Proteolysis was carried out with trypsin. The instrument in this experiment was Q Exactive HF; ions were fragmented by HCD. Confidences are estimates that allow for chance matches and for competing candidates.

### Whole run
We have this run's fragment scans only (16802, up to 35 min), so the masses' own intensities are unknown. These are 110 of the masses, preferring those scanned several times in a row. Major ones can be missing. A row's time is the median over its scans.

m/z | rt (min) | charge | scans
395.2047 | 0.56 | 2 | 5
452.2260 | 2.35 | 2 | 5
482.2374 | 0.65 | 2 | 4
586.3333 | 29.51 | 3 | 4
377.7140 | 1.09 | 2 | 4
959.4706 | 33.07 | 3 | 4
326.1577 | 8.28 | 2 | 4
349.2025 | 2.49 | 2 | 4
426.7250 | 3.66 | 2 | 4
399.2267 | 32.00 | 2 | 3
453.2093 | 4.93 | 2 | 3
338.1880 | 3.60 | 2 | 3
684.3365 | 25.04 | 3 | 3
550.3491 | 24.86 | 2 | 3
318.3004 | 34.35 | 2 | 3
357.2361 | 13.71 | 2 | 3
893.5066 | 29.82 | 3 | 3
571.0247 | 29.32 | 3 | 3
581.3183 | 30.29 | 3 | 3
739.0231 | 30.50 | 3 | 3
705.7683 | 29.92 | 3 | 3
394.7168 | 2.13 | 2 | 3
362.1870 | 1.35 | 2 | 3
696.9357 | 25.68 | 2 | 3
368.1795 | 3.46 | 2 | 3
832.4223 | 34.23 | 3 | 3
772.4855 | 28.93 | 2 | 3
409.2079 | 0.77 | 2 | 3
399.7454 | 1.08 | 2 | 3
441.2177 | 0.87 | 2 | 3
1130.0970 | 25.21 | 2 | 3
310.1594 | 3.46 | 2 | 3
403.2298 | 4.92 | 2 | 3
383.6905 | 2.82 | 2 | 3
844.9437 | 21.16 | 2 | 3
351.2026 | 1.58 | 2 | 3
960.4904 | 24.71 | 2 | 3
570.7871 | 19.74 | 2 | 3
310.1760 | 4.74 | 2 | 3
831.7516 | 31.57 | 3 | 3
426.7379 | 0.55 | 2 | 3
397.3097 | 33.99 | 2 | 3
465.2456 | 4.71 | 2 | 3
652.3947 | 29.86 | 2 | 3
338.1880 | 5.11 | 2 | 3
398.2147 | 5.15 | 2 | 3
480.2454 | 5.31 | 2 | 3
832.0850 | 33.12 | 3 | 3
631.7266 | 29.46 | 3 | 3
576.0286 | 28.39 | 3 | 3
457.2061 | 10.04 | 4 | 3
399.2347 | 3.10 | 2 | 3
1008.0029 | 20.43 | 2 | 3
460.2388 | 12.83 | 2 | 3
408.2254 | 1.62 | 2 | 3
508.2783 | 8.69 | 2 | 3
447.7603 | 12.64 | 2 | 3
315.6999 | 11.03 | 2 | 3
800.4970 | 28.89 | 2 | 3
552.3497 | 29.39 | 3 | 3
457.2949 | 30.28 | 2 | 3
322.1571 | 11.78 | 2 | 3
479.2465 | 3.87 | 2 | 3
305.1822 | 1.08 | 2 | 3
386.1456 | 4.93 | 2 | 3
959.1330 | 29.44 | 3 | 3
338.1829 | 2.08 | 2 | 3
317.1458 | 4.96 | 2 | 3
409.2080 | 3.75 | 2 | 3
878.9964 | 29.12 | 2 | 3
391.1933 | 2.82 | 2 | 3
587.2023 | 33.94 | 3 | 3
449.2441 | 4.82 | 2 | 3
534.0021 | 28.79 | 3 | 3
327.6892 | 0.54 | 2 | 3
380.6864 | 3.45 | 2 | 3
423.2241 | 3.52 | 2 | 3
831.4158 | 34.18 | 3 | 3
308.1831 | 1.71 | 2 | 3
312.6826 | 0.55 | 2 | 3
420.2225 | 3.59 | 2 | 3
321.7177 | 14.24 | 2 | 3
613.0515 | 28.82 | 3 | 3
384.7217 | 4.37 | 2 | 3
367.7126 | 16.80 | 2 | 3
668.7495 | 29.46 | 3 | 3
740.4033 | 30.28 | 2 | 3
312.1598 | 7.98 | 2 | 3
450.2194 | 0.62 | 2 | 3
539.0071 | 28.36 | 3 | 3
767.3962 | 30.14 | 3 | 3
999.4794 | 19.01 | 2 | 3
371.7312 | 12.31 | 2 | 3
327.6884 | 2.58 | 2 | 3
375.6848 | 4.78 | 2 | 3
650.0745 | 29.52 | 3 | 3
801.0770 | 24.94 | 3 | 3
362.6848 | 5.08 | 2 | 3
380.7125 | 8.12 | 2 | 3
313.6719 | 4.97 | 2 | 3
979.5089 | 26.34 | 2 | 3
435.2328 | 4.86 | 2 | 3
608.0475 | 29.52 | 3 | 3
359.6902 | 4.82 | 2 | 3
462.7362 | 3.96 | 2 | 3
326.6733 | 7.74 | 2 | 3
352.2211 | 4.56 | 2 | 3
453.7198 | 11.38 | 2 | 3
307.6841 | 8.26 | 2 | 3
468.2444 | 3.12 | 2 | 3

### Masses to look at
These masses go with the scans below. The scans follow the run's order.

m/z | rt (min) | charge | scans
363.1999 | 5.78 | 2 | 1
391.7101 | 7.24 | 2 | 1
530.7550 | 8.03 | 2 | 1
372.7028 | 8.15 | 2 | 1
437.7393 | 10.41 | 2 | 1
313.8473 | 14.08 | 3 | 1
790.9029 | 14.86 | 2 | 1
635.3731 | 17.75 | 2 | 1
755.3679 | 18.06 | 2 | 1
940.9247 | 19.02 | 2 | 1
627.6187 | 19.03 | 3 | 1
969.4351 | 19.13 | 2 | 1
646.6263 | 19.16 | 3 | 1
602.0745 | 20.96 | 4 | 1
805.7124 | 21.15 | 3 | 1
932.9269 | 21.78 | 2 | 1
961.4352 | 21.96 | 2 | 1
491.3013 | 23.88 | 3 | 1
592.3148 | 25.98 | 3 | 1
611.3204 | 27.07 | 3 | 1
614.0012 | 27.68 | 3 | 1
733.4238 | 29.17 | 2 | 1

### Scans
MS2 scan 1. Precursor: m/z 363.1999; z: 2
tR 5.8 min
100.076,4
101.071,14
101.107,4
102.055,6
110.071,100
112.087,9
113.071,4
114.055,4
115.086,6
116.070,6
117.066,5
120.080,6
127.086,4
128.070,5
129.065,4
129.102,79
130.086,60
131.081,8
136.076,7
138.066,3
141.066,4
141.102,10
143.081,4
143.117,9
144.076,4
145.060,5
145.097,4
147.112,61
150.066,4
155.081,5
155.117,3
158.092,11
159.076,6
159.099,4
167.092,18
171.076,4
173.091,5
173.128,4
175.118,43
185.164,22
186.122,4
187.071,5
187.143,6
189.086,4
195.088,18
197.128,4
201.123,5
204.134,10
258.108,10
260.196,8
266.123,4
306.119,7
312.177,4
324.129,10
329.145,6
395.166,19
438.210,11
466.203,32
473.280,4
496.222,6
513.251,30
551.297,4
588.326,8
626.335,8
Proposed peptide: HGEAALK
Match probability: 0.99
Fragment matches: 101.107 imm K, 102.055 imm E, 110.071 imm H, 115.086 internal AA-CO, 129.102 y1-H2O, 130.086 y1-NH3, 143.081 internal AA, 147.112 y1, 159.076 internal GE-CO, 167.092 a2, 187.071 internal GE, 195.088 b2, 258.108 internal GEA, 260.196 y2, 306.119 b3-H2O, 324.129 b3, 329.145 internal GEAA, 395.166 b4, 438.210 a5, 466.203 b5

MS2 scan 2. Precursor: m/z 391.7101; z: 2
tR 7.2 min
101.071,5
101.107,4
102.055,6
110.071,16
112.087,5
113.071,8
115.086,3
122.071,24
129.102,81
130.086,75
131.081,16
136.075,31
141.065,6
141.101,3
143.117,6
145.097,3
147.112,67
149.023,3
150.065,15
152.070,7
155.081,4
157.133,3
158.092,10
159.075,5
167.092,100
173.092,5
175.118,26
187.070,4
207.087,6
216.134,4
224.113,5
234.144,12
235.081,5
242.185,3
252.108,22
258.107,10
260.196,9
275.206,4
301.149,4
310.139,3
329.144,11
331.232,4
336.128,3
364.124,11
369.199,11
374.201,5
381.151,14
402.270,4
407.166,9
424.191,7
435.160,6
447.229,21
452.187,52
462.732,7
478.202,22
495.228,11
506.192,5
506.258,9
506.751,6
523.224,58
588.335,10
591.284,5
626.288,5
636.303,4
Compared with scan 1, the neutral mass is about 57.02 Da heavier. The peaks in common include scan 1's y1 and y2. Moved by the same mass: that scan's b2 to 252.108, b3 to 381.151, b4 to 452.187, b5 to 523.224.
Proposed peptide: [+57.0215]-HGEAALK
Match probability: 0.65
Alternative assignments: H[+57.0215]GEAALK, 0.25
The peaks do not settle the modification site.
Fragment matches (top candidate): 101.107 imm K, 102.055 imm E, 110.071 imm H, 129.102 y1-H2O, 130.086 y1-NH3, 147.112 y1, 159.075 internal GE-CO, 167.092 a1, 187.070 internal GE, 224.113 a2, 242.185 y2-H2O, 252.108 b2, 258.107 internal GEA, 260.196 y2, 329.144 internal GEAA, 331.232 y3, 381.151 b3, 402.270 y4, 424.191 a4, 452.187 b4, 495.228 a5, 523.224 b5, 588.335 y6, 636.303 b6

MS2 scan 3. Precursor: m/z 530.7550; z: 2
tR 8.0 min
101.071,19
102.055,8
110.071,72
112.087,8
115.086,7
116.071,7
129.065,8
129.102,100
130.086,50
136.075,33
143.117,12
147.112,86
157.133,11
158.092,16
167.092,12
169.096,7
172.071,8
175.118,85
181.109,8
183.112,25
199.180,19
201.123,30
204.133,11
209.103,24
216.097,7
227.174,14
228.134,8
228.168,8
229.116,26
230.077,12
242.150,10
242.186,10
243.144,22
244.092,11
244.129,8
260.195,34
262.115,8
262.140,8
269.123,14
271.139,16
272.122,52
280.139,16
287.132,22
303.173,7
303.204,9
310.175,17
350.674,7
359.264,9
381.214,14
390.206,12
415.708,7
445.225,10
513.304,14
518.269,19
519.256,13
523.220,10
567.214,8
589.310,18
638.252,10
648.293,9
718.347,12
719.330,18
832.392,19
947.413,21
Proposed peptide: LDNQ[+0.9840]AHAYK
Match probability: 0.95
Fragment matches: 110.071 imm H, 129.102 y1-H2O, 130.086 y1-NH3, 136.075 imm Y, 147.112 y1, 201.123 a2, 229.116 b2, 280.139 internal AHA, 310.175 y2, 381.214 y3, 518.269 y4, 589.310 y5, 718.347 y6, 832.392 y7, 947.413 y8

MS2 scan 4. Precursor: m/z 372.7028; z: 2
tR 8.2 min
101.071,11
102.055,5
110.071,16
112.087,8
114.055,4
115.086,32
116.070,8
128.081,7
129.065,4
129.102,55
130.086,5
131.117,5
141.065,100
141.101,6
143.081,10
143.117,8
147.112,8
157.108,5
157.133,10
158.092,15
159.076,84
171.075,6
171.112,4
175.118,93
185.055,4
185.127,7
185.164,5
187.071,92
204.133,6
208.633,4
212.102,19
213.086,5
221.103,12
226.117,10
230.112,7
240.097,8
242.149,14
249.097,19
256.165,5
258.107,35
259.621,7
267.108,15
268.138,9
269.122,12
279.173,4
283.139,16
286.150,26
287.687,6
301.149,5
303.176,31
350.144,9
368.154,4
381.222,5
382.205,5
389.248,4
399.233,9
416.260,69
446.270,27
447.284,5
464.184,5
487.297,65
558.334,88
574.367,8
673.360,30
Proposed peptide: ADAALQR
Match probability: 0.99
Fragment matches: 101.071 imm Q, 112.087 imm R-NH3, 115.086 internal AA-CO, 143.081 internal AA, 157.108 y1-H2O, 157.133 internal AL-CO, 158.092 y1-NH3, 159.076 a2, 175.118 y1, 185.127 internal AL, 187.071 b2, 230.112 a3, 240.097 b3-H2O, 242.149 internal LQ, 256.165 internal AAL, 258.107 b3, 286.150 y2-NH3, 303.176 y2, 399.233 y3-NH3, 416.260 y3, 487.297 y4, 558.334 y5, 673.360 y6

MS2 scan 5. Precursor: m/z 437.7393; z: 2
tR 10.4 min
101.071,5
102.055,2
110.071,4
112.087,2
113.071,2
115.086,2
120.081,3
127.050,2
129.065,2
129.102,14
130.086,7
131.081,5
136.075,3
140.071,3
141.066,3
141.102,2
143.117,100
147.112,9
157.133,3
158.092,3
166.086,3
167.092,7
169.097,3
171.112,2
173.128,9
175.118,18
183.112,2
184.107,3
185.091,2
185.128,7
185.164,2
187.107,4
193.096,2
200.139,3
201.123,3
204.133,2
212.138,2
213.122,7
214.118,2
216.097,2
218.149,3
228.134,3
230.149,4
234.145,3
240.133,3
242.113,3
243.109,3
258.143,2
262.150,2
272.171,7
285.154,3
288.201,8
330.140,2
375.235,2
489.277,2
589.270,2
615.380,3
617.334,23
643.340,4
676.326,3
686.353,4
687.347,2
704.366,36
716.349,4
Proposed peptide: [+57.0215]-ISGANLSR
Match probability: 0.85
Fragment matches: 101.071 internal GA-CO, 112.087 imm R-NH3, 129.065 internal GA, 143.117 a1, 158.092 y1-NH3, 171.112 b1, 173.128 internal LS-CO, 175.118 y1, 183.112 internal LS-H2O, 200.139 internal NL-CO, 201.123 internal LS, 216.097 internal SGA, 228.134 internal NL, 230.149 a2, 240.133 b2-H2O, 243.109 internal GAN, 258.143 b2, 262.150 y2, 330.140 internal SGAN, 375.235 y3, 489.277 y4, 617.334 y6, 686.353 y7-H2O, 704.366 y7

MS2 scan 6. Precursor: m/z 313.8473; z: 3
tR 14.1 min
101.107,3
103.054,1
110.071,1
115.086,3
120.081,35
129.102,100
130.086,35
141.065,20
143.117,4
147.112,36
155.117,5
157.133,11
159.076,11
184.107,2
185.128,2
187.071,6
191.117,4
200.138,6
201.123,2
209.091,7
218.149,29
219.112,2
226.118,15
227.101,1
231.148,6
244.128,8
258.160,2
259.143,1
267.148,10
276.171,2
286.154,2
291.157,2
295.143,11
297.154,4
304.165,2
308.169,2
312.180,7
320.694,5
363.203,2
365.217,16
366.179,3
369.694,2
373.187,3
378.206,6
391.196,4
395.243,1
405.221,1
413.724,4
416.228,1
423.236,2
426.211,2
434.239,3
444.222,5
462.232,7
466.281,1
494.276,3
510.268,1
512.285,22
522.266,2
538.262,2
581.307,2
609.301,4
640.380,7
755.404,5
Proposed peptide: LADKFFAK
Match probability: 0.99
Fragment matches: 101.107 imm K, 120.081 imm F, 129.102 y1-H2O, 130.086 y1-NH3, 147.112 y1, 157.133 a2, 159.076 internal AD-CO, 185.128 b2, 187.071 internal AD, 191.117 internal FA-CO, 200.138 y2-H2O, 201.123 y2-NH3, 218.149 y2, 219.112 internal FA, 244.128 internal DK, 267.148 internal FF-CO, 276.171 internal KF, 295.143 internal FF, 308.169 precursor-NH3+++, 312.180 y5-NH3++, 320.694 y5++, 365.217 y3, 366.179 internal FFA, 369.694 y6-NH3++, 378.206 y6++, 391.196 internal DKF, 413.724 y7++, 423.236 internal KFF, 462.232 internal ADKF, 494.276 y4-H2O, 512.285 y4, 538.262 internal DKFF, 640.380 y5, 755.404 y6

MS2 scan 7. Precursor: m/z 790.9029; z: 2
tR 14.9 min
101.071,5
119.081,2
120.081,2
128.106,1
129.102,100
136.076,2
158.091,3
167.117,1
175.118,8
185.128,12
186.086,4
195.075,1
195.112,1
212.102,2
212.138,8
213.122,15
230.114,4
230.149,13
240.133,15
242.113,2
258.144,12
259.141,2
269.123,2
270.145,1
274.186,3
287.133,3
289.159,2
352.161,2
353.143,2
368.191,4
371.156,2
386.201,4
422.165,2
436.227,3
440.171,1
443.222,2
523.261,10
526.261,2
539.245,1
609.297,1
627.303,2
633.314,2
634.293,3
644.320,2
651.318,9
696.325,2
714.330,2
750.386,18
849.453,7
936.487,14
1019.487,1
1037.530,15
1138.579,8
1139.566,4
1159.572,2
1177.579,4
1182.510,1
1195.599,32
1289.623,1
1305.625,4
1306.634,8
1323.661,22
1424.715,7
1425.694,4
Proposed peptide: [+57.0215]-VTQGTTSVVQSFNR
Match probability: 0.80
Fragment matches: 101.071 imm Q, 120.081 imm F, 129.102 a1, 158.091 y1-NH3, 175.118 y1, 186.086 internal QG, 212.102 internal TQ-H2O, 230.114 internal TQ, 230.149 a2, 240.133 b2-H2O, 258.144 b2, 269.123 internal TQG-H2O, 287.133 internal TQG, 289.159 y2, 368.191 b3-H2O, 386.201 b3, 436.227 y3, 443.222 b4, 523.261 y4, 526.261 b5-H2O, 627.303 b6-H2O, 633.314 y5-H2O, 634.293 y5-NH3, 651.318 y5, 714.330 b7-H2O, 750.386 y6, 849.453 y7, 936.487 y8, 1037.530 y9, 1138.579 y10, 1177.579 y11-H2O, 1195.599 y11, 1306.634 y12-NH3, 1323.661 y12, 1424.715 y13

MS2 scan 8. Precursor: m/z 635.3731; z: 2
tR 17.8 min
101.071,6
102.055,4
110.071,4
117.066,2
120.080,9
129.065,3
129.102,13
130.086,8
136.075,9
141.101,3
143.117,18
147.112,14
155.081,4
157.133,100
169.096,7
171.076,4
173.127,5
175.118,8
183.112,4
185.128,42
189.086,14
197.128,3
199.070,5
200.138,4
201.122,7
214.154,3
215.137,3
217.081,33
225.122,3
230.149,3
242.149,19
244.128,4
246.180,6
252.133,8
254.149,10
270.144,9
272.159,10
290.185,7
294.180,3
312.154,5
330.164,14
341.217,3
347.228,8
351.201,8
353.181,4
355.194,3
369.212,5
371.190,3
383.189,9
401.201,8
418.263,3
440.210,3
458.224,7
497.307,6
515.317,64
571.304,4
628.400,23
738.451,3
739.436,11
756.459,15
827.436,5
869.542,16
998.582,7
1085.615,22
Proposed peptide: AISELQLPATVK
Match probability: 0.99
Fragment matches: 101.071 imm Q, 102.055 imm E, 129.102 y1-H2O, 130.086 y1-NH3, 141.101 internal PA-CO, 147.112 y1, 157.133 a2, 169.096 internal PA, 173.127 internal IS-CO, 183.112 internal IS-H2O, 185.128 b2, 189.086 internal SE-CO, 199.070 internal SE-H2O, 201.122 internal IS, 214.154 internal LQ-CO, 217.081 internal SE, 242.149 internal LQ, 246.180 y2, 252.133 internal PAT-H2O, 254.149 b3-H2O, 270.144 internal PAT, 272.159 b3, 312.154 internal ISE-H2O, 330.164 internal ISE, 347.228 y3, 353.181 internal ELQ-H2O, 369.212 internal PATV, 371.190 internal ELQ, 383.189 b4-H2O, 401.201 b4, 418.263 y4, 458.224 internal SELQ, 497.307 y5-H2O, 515.317 y5, 628.400 y6, 738.451 y7-H2O, 739.436 y7-NH3, 756.459 y7, 869.542 y8, 998.582 y9, 1085.615 y10

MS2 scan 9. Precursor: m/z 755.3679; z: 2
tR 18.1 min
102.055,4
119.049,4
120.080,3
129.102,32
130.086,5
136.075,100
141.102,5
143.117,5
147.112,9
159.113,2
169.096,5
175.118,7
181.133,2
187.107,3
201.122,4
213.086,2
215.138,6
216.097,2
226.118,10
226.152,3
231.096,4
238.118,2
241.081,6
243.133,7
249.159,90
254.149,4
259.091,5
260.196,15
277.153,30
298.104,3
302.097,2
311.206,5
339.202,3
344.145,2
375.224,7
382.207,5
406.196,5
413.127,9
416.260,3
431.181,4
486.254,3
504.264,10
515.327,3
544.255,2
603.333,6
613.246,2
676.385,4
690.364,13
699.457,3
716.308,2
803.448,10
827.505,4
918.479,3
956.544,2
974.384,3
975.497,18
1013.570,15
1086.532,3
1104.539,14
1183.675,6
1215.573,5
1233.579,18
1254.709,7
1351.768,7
Proposed peptide: YLEEGDLSVEDIK
Match probability: 0.99
Fragment matches: 102.055 imm E, 129.102 y1-H2O, 130.086 y1-NH3, 136.075 imm Y, 147.112 y1, 159.113 internal SV-CO, 169.096 internal SV-H2O, 187.107 internal SV, 201.122 internal LS, 215.138 internal LE-CO, 231.096 internal EE-CO, 241.081 internal EE-H2O, 243.133 internal LE, 249.159 a2, 259.091 internal EE, 260.196 y2, 277.153 b2, 302.097 internal EGD, 344.145 internal VED, 375.224 y3, 406.196 b3, 486.254 y4-H2O, 504.264 y4, 544.255 y10-NH3++, 603.333 y5, 690.364 y6, 803.448 y7, 918.479 y8, 975.497 y9, 1086.532 y10-H2O, 1104.539 y10, 1215.573 y11-H2O, 1233.579 y11

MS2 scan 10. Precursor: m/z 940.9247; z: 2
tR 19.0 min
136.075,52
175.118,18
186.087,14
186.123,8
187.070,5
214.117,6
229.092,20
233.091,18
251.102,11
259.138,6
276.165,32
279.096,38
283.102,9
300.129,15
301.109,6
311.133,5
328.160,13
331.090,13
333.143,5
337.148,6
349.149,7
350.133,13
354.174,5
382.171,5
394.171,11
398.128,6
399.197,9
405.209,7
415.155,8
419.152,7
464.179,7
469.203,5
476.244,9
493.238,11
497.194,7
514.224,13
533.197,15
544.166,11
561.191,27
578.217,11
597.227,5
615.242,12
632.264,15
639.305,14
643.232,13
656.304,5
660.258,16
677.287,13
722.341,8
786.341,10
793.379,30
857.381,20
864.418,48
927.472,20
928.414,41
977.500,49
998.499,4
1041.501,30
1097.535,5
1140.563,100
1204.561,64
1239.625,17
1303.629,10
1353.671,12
Proposed peptide: YDANNVYLAAM[+15.9949]YAETR
Match probability: 0.99
Fragment matches: 136.075 imm Y, 175.118 y1, 186.087 internal AN, 186.123 internal NV-CO, 187.070 internal DA, 214.117 internal NV, 229.092 internal NN, 251.102 a2, 259.138 y2-NH3, 276.165 y2, 279.096 b2, 300.129 internal ANN, 328.160 internal NNV, 350.133 b3, 399.197 internal ANNV, 405.209 y3, 415.155 internal DANN, 464.179 b4, 476.244 y4, 561.191 b5-NH3, 578.217 b5, 639.305 y5, 660.258 b6-NH3, 677.287 b6, 722.341 y6-CH4SO, 786.341 y6, 793.379 y7-CH4SO, 857.381 y7, 864.418 y8-CH4SO, 928.414 y8, 977.500 y9-CH4SO, 1041.501 y9, 1140.563 y10-CH4SO, 1204.561 y10, 1239.625 y11-CH4SO, 1303.629 y11, 1353.671 y12-CH4SO

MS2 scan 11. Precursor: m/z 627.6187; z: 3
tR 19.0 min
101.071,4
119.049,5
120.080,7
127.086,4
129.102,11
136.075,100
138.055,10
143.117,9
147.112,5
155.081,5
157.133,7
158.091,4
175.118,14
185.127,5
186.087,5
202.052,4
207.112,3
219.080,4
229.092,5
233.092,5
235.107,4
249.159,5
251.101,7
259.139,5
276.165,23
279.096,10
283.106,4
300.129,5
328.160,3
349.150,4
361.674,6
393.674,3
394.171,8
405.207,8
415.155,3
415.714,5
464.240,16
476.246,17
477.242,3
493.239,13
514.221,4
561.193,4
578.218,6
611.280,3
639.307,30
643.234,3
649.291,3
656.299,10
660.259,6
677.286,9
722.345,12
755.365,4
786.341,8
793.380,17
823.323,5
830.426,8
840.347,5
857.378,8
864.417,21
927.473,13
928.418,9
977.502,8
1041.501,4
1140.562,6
Same neutral mass as scan 10, in a different charge state and at about the same time. Recurring here: that scan's y2, y3, y4, y5, y6, y7, y8 and y9.
Proposed peptide: YDANNVYLAAM[+15.9949]YAETR
Match probability: 0.99
Fragment matches: 136.075 imm Y, 157.133 internal LA-CO, 158.091 y1-NH3, 175.118 y1, 185.127 internal LA, 186.087 internal AN, 207.112 internal YA-CO, 219.080 internal AM[+15.9949], 229.092 internal NN, 235.107 internal YA, 251.101 a2, 259.139 y2-NH3, 276.165 y2, 279.096 b2, 300.129 internal ANN, 328.160 internal NNV, 361.674 y6-CH4SO++, 393.674 y6++, 405.207 y3, 415.155 internal DANN, 476.246 y4, 561.193 b5-NH3, 578.218 b5, 639.307 y5, 649.291 a6, 660.259 b6-NH3, 677.286 b6, 722.345 y6-CH4SO, 786.341 y6, 793.380 y7-CH4SO, 823.323 b7-NH3, 840.347 b7, 857.378 y7, 864.417 y8-CH4SO, 928.418 y8, 977.502 y9-CH4SO, 1041.501 y9, 1140.562 y10-CH4SO

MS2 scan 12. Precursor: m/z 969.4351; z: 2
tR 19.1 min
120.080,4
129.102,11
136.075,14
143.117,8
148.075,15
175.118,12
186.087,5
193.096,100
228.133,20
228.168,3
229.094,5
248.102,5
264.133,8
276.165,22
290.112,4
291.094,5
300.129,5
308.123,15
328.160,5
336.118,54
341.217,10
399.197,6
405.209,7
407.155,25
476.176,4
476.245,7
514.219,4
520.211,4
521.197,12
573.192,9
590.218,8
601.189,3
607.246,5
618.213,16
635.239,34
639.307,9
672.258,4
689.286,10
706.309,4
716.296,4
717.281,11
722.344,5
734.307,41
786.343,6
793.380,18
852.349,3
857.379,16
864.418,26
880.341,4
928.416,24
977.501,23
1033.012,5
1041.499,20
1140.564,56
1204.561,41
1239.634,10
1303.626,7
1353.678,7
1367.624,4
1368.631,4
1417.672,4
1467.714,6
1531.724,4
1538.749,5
Against scan 10, the neutral mass is about 57.02 Da heavier. Recurring here: that scan's y4, y5, y6, y7, y8, y9, y10 and y11. Moved by the same mass: scan 10's b2 to 336.118, b3 to 407.155, b4 to 521.197, b5 to 635.239, b6 to 734.307.
Proposed peptide: [+57.0215]-YDANNVYLAAM[+15.9949]YAETR
Match probability: 0.60
Alternative assignments: YD[+57.0215]ANNVYLAAM[+15.9949]YAETR, 0.10
The peaks do not settle the modification site.
Fragment matches (top candidate): 136.075 imm Y, 175.118 y1, 186.087 internal AN, 193.096 a1, 229.094 internal NN, 276.165 y2, 300.129 internal ANN, 308.123 a2, 328.160 internal NNV, 336.118 b2, 399.197 internal ANNV, 405.209 y3, 407.155 b3, 476.245 y4, 521.197 b4, 607.246 a5, 618.213 b5-NH3, 635.239 b5, 639.307 y5, 706.309 a6, 716.296 b6-H2O, 717.281 b6-NH3, 722.344 y6-CH4SO, 734.307 b6, 786.343 y6, 793.380 y7-CH4SO, 857.379 y7, 864.418 y8-CH4SO, 880.341 b7-NH3, 928.416 y8, 977.501 y9-CH4SO, 1041.499 y9, 1140.564 y10-CH4SO, 1204.561 y10, 1239.634 y11-CH4SO, 1303.626 y11, 1353.678 y12-CH4SO, 1417.672 y12, 1467.714 y13-CH4SO, 1531.724 y13, 1538.749 y14-CH4SO

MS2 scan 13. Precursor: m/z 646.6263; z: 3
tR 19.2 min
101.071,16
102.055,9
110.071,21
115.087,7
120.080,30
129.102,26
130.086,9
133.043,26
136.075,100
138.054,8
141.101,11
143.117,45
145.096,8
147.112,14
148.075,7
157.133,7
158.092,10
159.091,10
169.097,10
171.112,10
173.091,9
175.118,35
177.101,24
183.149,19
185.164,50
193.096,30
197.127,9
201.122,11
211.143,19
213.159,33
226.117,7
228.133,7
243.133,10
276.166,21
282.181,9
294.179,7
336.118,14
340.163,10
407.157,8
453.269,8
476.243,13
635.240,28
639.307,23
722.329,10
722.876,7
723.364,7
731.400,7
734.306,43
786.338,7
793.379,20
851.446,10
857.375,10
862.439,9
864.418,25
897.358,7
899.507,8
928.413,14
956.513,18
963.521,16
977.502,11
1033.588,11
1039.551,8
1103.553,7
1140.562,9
Against scan 10, the neutral mass is about 57.02 Da heavier. Recurring here: that scan's y1, y2, y4, y5, y6, y7 and y8. Shifted by that mass: that scan's b2 to 336.118, b3 to 407.157, b5 to 635.240, b6 to 734.306.
Proposed peptide: [+57.0215]-YDANNVYLAAM[+15.9949]YAETR
Match probability: 0.75
Fragment matches: 102.055 imm E, 136.075 imm Y, 158.092 y1-NH3, 175.118 y1, 193.096 a1, 276.166 y2, 336.118 b2, 407.157 b3, 476.243 y4, 635.240 b5, 639.307 y5, 734.306 b6, 786.338 y6, 793.379 y7-CH4SO, 857.375 y7, 864.418 y8-CH4SO, 897.358 b7, 928.413 y8, 977.502 y9-CH4SO, 1140.562 y10-CH4SO

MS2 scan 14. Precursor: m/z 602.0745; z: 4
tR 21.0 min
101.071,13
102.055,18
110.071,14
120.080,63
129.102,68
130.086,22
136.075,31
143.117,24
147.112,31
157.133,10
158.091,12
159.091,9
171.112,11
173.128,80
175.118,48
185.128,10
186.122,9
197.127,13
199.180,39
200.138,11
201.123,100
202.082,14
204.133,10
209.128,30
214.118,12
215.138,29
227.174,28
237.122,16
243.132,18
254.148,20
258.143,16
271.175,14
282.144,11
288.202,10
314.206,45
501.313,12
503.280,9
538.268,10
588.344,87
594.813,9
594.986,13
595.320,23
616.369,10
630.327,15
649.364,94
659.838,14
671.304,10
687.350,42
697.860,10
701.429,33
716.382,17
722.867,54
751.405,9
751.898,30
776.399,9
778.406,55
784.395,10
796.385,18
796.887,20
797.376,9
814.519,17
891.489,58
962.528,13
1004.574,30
Proposed peptide: LGSEFHIPHGLANAM[+15.9949]LISNVIR
Match probability: 0.99
Fragment matches: 102.055 imm E, 110.071 imm H, 120.080 imm F, 143.117 a2, 158.091 y1-NH3, 171.112 b2, 175.118 y1, 258.143 b3, 271.175 y2-NH3, 288.202 y2, 314.206 internal LIS, 501.313 y4, 538.268 b10++, 588.344 y5, 594.813 b11++, 630.327 b12++, 687.350 b13++, 701.429 y6, 722.867 b14++, 784.395 b7, 796.385 b15++, 796.887 b15++ iso1, 814.519 y7

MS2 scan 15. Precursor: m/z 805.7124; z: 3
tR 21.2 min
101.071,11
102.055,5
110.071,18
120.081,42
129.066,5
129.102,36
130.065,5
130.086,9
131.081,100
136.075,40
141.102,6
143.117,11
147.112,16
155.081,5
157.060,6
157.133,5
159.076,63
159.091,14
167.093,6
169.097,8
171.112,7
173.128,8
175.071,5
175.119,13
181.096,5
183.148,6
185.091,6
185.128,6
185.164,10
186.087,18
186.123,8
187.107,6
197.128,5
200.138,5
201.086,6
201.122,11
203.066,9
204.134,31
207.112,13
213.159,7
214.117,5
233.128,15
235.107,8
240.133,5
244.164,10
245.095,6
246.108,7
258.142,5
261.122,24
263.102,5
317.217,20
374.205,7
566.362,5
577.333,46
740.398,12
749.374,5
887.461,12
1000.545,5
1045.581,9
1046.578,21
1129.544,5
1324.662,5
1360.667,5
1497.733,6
Proposed peptide: SASDTGNWVHSDGTIFYPYIGK
Match probability: 0.99
Fragment matches: 110.071 imm H, 120.081 imm F, 129.102 y1-H2O, 130.086 y1-NH3, 131.081 a2, 136.075 imm Y, 143.117 internal IG-CO, 147.112 y1, 159.076 b2, 159.091 imm W, 171.112 internal IG, 175.071 internal SD-CO, 186.123 y2-H2O, 187.107 y2-NH3, 203.066 internal SD, 204.134 y2, 233.128 internal YP-CO, 246.108 b3, 261.122 internal YP, 317.217 y3, 374.205 internal PYI, 577.333 y5, 740.398 y6, 749.374 y13++, 887.461 y7, 1000.545 y8, 1360.667 y12, 1497.733 y13

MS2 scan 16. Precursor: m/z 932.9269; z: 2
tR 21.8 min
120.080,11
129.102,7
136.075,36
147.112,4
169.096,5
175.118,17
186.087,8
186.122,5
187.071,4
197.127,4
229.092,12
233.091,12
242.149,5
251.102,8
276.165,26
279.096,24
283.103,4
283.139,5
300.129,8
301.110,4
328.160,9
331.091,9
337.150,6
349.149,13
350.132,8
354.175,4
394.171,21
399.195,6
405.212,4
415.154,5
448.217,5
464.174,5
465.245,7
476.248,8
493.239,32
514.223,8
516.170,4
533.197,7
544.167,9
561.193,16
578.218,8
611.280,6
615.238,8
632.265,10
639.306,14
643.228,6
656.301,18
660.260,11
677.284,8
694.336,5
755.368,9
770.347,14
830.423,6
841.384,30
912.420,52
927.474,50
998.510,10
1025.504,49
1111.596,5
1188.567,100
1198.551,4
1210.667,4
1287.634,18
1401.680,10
Relative to scan 11, the neutral mass is about 16.00 Da lighter. Recurring here: scan 11's b2, b5, b6, y1, y2, y4 and y5. Shifted by that mass: that scan's y6 to 770.347, y7 to 841.384, y8 to 912.420, y9 to 1025.504.
Proposed peptide: YDANNVYLAAMYAETR
Match probability: 0.99
Fragment matches: 136.075 imm Y, 175.118 y1, 186.087 internal AN, 187.071 internal DA, 229.092 internal NN, 251.102 a2, 276.165 y2, 279.096 b2, 300.129 internal ANN, 328.160 internal NNV, 350.132 b3, 399.195 internal ANNV, 415.154 internal DANN, 464.174 b4, 476.248 y4, 561.193 b5-NH3, 578.218 b5, 639.306 y5, 660.260 b6-NH3, 677.284 b6, 770.347 y6, 841.384 y7, 912.420 y8, 1025.504 y9, 1188.567 y10, 1287.634 y11, 1401.680 y12

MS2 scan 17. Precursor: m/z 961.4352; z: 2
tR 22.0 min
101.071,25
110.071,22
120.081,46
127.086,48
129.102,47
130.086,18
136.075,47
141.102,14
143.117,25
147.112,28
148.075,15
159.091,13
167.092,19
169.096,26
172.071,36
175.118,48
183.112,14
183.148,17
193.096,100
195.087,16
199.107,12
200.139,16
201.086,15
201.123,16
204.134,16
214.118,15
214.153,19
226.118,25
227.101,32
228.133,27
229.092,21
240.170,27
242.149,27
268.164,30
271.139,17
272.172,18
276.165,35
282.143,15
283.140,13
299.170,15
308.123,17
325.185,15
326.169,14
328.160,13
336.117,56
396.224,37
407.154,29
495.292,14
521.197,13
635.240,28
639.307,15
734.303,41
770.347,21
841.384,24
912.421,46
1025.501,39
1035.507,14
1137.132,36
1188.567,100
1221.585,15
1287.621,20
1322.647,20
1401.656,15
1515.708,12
Compared with scan 16, this peptide measures about 57.02 Da heavier. The peaks in common include scan 16's y1, y2, y5, y6, y7, y8, y9 and y10. Shifted by that mass: scan 16's b2 to 336.117, b3 to 407.154, b4 to 521.197, b5 to 635.240, b6 to 734.303.
Proposed peptide: [+57.0215]-YDANNVYLAAMYAETR
Match probability: 0.75
Fragment matches: 136.075 imm Y, 175.118 y1, 193.096 a1, 201.086 internal AE, 214.118 internal NV, 229.092 internal NN, 276.165 y2, 308.123 a2, 328.160 internal NNV, 336.117 b2, 407.154 b3, 521.197 b4, 635.240 b5, 639.307 y5, 734.303 b6, 770.347 y6, 841.384 y7, 912.421 y8, 1025.501 y9, 1188.567 y10, 1515.708 y13

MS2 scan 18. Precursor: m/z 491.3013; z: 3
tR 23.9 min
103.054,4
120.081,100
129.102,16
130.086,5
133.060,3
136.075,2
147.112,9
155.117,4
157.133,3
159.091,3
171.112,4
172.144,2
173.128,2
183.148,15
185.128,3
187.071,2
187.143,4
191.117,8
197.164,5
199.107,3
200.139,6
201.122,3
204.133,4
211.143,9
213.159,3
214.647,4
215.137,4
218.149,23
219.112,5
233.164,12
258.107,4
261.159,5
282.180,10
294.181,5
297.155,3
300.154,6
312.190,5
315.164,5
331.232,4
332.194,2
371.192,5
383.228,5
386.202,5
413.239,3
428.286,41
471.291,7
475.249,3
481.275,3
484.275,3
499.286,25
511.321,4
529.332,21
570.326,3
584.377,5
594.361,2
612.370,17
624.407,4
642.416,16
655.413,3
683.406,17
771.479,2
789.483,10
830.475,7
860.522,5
Proposed peptide: KADALLAFLTPIAK
Match probability: 0.99
Fragment matches: 120.081 imm F, 129.102 y1-H2O, 130.086 y1-NH3, 147.112 y1, 157.133 internal AL-CO, 171.112 internal TP-CO, 172.144 a2, 183.148 internal PI-CO, 185.128 internal AL, 187.071 internal AD, 187.143 internal LT-CO, 191.117 internal AF-CO, 199.107 internal TP, 200.139 b2, 201.122 y2-NH3, 211.143 internal PI, 214.647 y4++, 215.137 internal LT, 218.149 y2, 219.112 internal AF, 233.164 internal FL-CO, 258.107 internal ADA, 261.159 internal FL, 282.180 internal PIA, 294.181 internal LTP-H2O, 297.155 b3-H2O, 300.154 internal DAL, 312.190 internal LTP, 315.164 b3, 331.232 y3, 332.194 internal LAF, 371.192 internal ADAL, 383.228 internal TPIA, 386.202 b4, 413.239 internal DALL, 428.286 y4, 471.291 a5, 481.275 b5-H2O, 499.286 b5, 511.321 y5-H2O, 529.332 y5, 584.377 a6, 594.361 b6-H2O, 612.370 b6, 624.407 y6-H2O, 642.416 y6, 655.413 a7, 683.406 b7, 771.479 y7-H2O, 789.483 y7, 830.475 b8, 860.522 y8

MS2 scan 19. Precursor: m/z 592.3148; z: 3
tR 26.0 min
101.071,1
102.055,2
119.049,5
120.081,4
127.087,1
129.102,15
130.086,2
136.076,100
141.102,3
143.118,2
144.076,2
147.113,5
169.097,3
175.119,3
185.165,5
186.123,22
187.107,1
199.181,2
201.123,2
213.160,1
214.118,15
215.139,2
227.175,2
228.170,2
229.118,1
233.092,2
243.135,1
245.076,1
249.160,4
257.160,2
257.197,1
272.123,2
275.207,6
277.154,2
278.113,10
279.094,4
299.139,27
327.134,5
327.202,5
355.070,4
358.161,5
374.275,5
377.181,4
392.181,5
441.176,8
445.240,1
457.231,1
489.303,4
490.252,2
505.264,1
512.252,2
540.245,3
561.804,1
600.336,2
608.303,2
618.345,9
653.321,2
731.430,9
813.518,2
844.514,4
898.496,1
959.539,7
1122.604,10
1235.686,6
Proposed peptide: YYNVIYDIIEDVKK
Match probability: 0.99
Fragment matches: 102.055 imm E, 129.102 y1-H2O, 130.086 y1-NH3, 136.076 imm Y, 147.113 y1, 185.165 internal VI-CO, 186.123 internal NV-CO, 199.181 internal II-CO, 201.123 internal DI-CO, 213.160 internal VI, 214.118 internal NV, 215.139 internal IE-CO, 227.175 internal II, 228.170 internal VK, 229.118 internal DI, 243.135 internal IE, 245.076 internal ED, 249.160 internal IY-CO, 257.197 y2-H2O, 275.207 y2, 277.154 internal IY, 278.113 internal YN, 299.139 a2, 327.134 b2, 327.202 internal NVI, 358.161 internal IED, 374.275 y3, 377.181 internal YNV, 392.181 internal IYD, 441.176 b3, 457.231 internal IEDV, 489.303 y4, 505.264 internal IYDI, 512.252 a4, 540.245 b4, 561.804 y9++, 600.336 y5-H2O, 618.345 y5, 731.430 y6, 844.514 y7, 959.539 y8, 1122.604 y9, 1235.686 y10

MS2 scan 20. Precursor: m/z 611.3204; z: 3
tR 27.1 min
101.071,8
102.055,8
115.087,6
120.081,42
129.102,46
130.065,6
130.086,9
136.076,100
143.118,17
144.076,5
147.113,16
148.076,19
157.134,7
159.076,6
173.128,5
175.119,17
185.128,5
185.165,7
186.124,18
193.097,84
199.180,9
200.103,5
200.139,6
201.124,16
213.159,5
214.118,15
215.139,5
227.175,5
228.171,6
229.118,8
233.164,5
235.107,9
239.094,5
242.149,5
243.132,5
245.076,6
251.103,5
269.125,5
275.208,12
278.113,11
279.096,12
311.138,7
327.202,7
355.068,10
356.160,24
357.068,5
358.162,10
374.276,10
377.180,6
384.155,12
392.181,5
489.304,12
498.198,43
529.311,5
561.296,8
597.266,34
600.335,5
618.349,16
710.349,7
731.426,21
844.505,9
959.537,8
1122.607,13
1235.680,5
Against scan 19, the neutral mass is about 57.02 Da heavier. Recurring here: scan 19's y3, y4, y5, y6, y7, y8, y9 and y10. Shifted by that mass: scan 19's b2 to 384.155, b3 to 498.198, b4 to 597.266.
Proposed peptide: [+57.0215]-YYNVIYDIIEDVKK
Match probability: 0.75
Fragment matches: 102.055 imm E, 129.102 y1-H2O, 130.086 y1-NH3, 136.076 imm Y, 147.113 y1, 185.165 internal VI-CO, 186.124 internal NV-CO, 193.097 a1, 199.180 internal II-CO, 201.124 internal DI-CO, 213.159 internal VI, 214.118 internal NV, 215.139 internal IE-CO, 227.175 internal II, 228.171 internal VK, 229.118 internal DI, 243.132 internal IE, 245.076 internal ED, 251.103 internal YD-CO, 275.208 y2, 278.113 internal YN, 279.096 internal YD, 327.202 internal NVI, 356.160 a2, 358.162 internal IED, 374.276 y3, 377.180 internal YNV, 384.155 b2, 392.181 internal IYD, 489.304 y4, 498.198 b3, 597.266 b4, 600.335 y5-H2O, 618.349 y5, 710.349 b5, 731.426 y6, 844.505 y7, 959.537 y8, 1122.607 y9, 1235.680 y10

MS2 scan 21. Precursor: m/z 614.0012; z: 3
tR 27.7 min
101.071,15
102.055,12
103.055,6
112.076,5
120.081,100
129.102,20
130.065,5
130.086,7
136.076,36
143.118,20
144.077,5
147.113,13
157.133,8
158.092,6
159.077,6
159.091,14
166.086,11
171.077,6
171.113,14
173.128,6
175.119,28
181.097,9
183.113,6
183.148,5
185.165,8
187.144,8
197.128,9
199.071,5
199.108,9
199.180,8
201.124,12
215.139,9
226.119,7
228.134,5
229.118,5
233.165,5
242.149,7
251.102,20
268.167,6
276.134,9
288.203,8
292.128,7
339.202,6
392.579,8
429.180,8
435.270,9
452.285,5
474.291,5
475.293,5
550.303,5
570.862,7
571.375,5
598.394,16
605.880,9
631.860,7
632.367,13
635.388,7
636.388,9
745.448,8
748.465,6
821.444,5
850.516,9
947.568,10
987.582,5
Proposed peptide: ESFTLFQELLESIKR
Match probability: 0.90
Fragment matches: 101.071 imm Q, 102.055 a1, 120.081 imm F, 158.092 y1-NH3, 175.119 y1, 199.071 b2-H2O, 631.860 y10++, 632.367 y5, 745.448 y6, 987.582 y8

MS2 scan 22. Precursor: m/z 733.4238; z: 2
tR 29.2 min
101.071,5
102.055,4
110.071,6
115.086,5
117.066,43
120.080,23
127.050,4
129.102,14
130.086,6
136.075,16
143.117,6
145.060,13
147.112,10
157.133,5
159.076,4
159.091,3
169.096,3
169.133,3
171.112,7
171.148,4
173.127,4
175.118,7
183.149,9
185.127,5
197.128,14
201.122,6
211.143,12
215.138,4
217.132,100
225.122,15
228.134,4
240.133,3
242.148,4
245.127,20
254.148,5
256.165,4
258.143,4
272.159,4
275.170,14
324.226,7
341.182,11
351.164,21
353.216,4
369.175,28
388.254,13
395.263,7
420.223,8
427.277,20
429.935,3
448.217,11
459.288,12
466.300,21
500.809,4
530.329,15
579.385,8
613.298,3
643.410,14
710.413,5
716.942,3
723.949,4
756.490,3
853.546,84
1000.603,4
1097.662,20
Proposed peptide: [-17.0265]-QLGSPFPLLAAIGAK
Match probability: 0.99
Fragment matches: 101.071 imm Q, 117.066 internal GS-CO, 120.080 imm F, 127.050 internal GS-H2O, 129.102 y1-H2O, 130.086 y1-NH3, 143.117 internal LG-CO, 145.060 internal GS, 147.112 y1, 157.133 internal LA-CO, 171.112 internal LG, 183.149 internal PL-CO, 185.127 internal LA, 197.128 a2, 201.122 y2-NH3, 211.143 internal PL, 217.132 internal PF-CO, 225.122 b2, 242.148 internal AIG, 245.127 internal PF, 254.148 a3, 256.165 internal LAA, 258.143 y3-NH3, 275.170 y3, 324.226 internal PLL, 341.182 a4, 351.164 b4-H2O, 369.175 b4, 388.254 y4, 395.263 internal PLLA, 427.277 y9++, 448.217 b5-H2O, 459.288 y5, 466.300 internal PLLAA, 500.809 y10++, 530.329 y6, 579.385 internal PLLAAI, 613.298 b6, 643.410 y7, 756.490 y8, 853.546 y9, 1000.603 y10, 1097.662 y11

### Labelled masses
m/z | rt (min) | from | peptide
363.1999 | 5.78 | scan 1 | HGEAALK
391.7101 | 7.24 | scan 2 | [+57.0215]-HGEAALK (site uncertain)
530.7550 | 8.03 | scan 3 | LDNQ[+0.9840]AHAYK
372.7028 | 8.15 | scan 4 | ADAALQR
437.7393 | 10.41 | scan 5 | [+57.0215]-ISGANLSR
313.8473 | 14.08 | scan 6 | LADKFFAK
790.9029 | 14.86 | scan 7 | [+57.0215]-VTQGTTSVVQSFNR (uncertain)
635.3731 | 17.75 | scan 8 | AISELQLPATVK
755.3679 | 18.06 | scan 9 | YLEEGDLSVEDIK
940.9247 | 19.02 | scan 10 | YDANNVYLAAM[+15.9949]YAETR
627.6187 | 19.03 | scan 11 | YDANNVYLAAM[+15.9949]YAETR
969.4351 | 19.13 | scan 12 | [+57.0215]-YDANNVYLAAM[+15.9949]YAETR (uncertain)
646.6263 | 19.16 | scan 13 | [+57.0215]-YDANNVYLAAM[+15.9949]YAETR (uncertain)
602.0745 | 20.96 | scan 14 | LGSEFHIPHGLANAM[+15.9949]LISNVIR
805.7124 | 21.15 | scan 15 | SASDTGNWVHSDGTIFYPYIGK
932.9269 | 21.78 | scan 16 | YDANNVYLAAMYAETR
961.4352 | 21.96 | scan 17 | [+57.0215]-YDANNVYLAAMYAETR (uncertain)
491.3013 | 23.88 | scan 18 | KADALLAFLTPIAK
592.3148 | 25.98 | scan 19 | YYNVIYDIIEDVKK
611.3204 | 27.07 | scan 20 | [+57.0215]-YYNVIYDIIEDVKK (uncertain)
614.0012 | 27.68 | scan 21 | ESFTLFQELLESIKR
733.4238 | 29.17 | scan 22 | [-17.0265]-QLGSPFPLLAAIGAK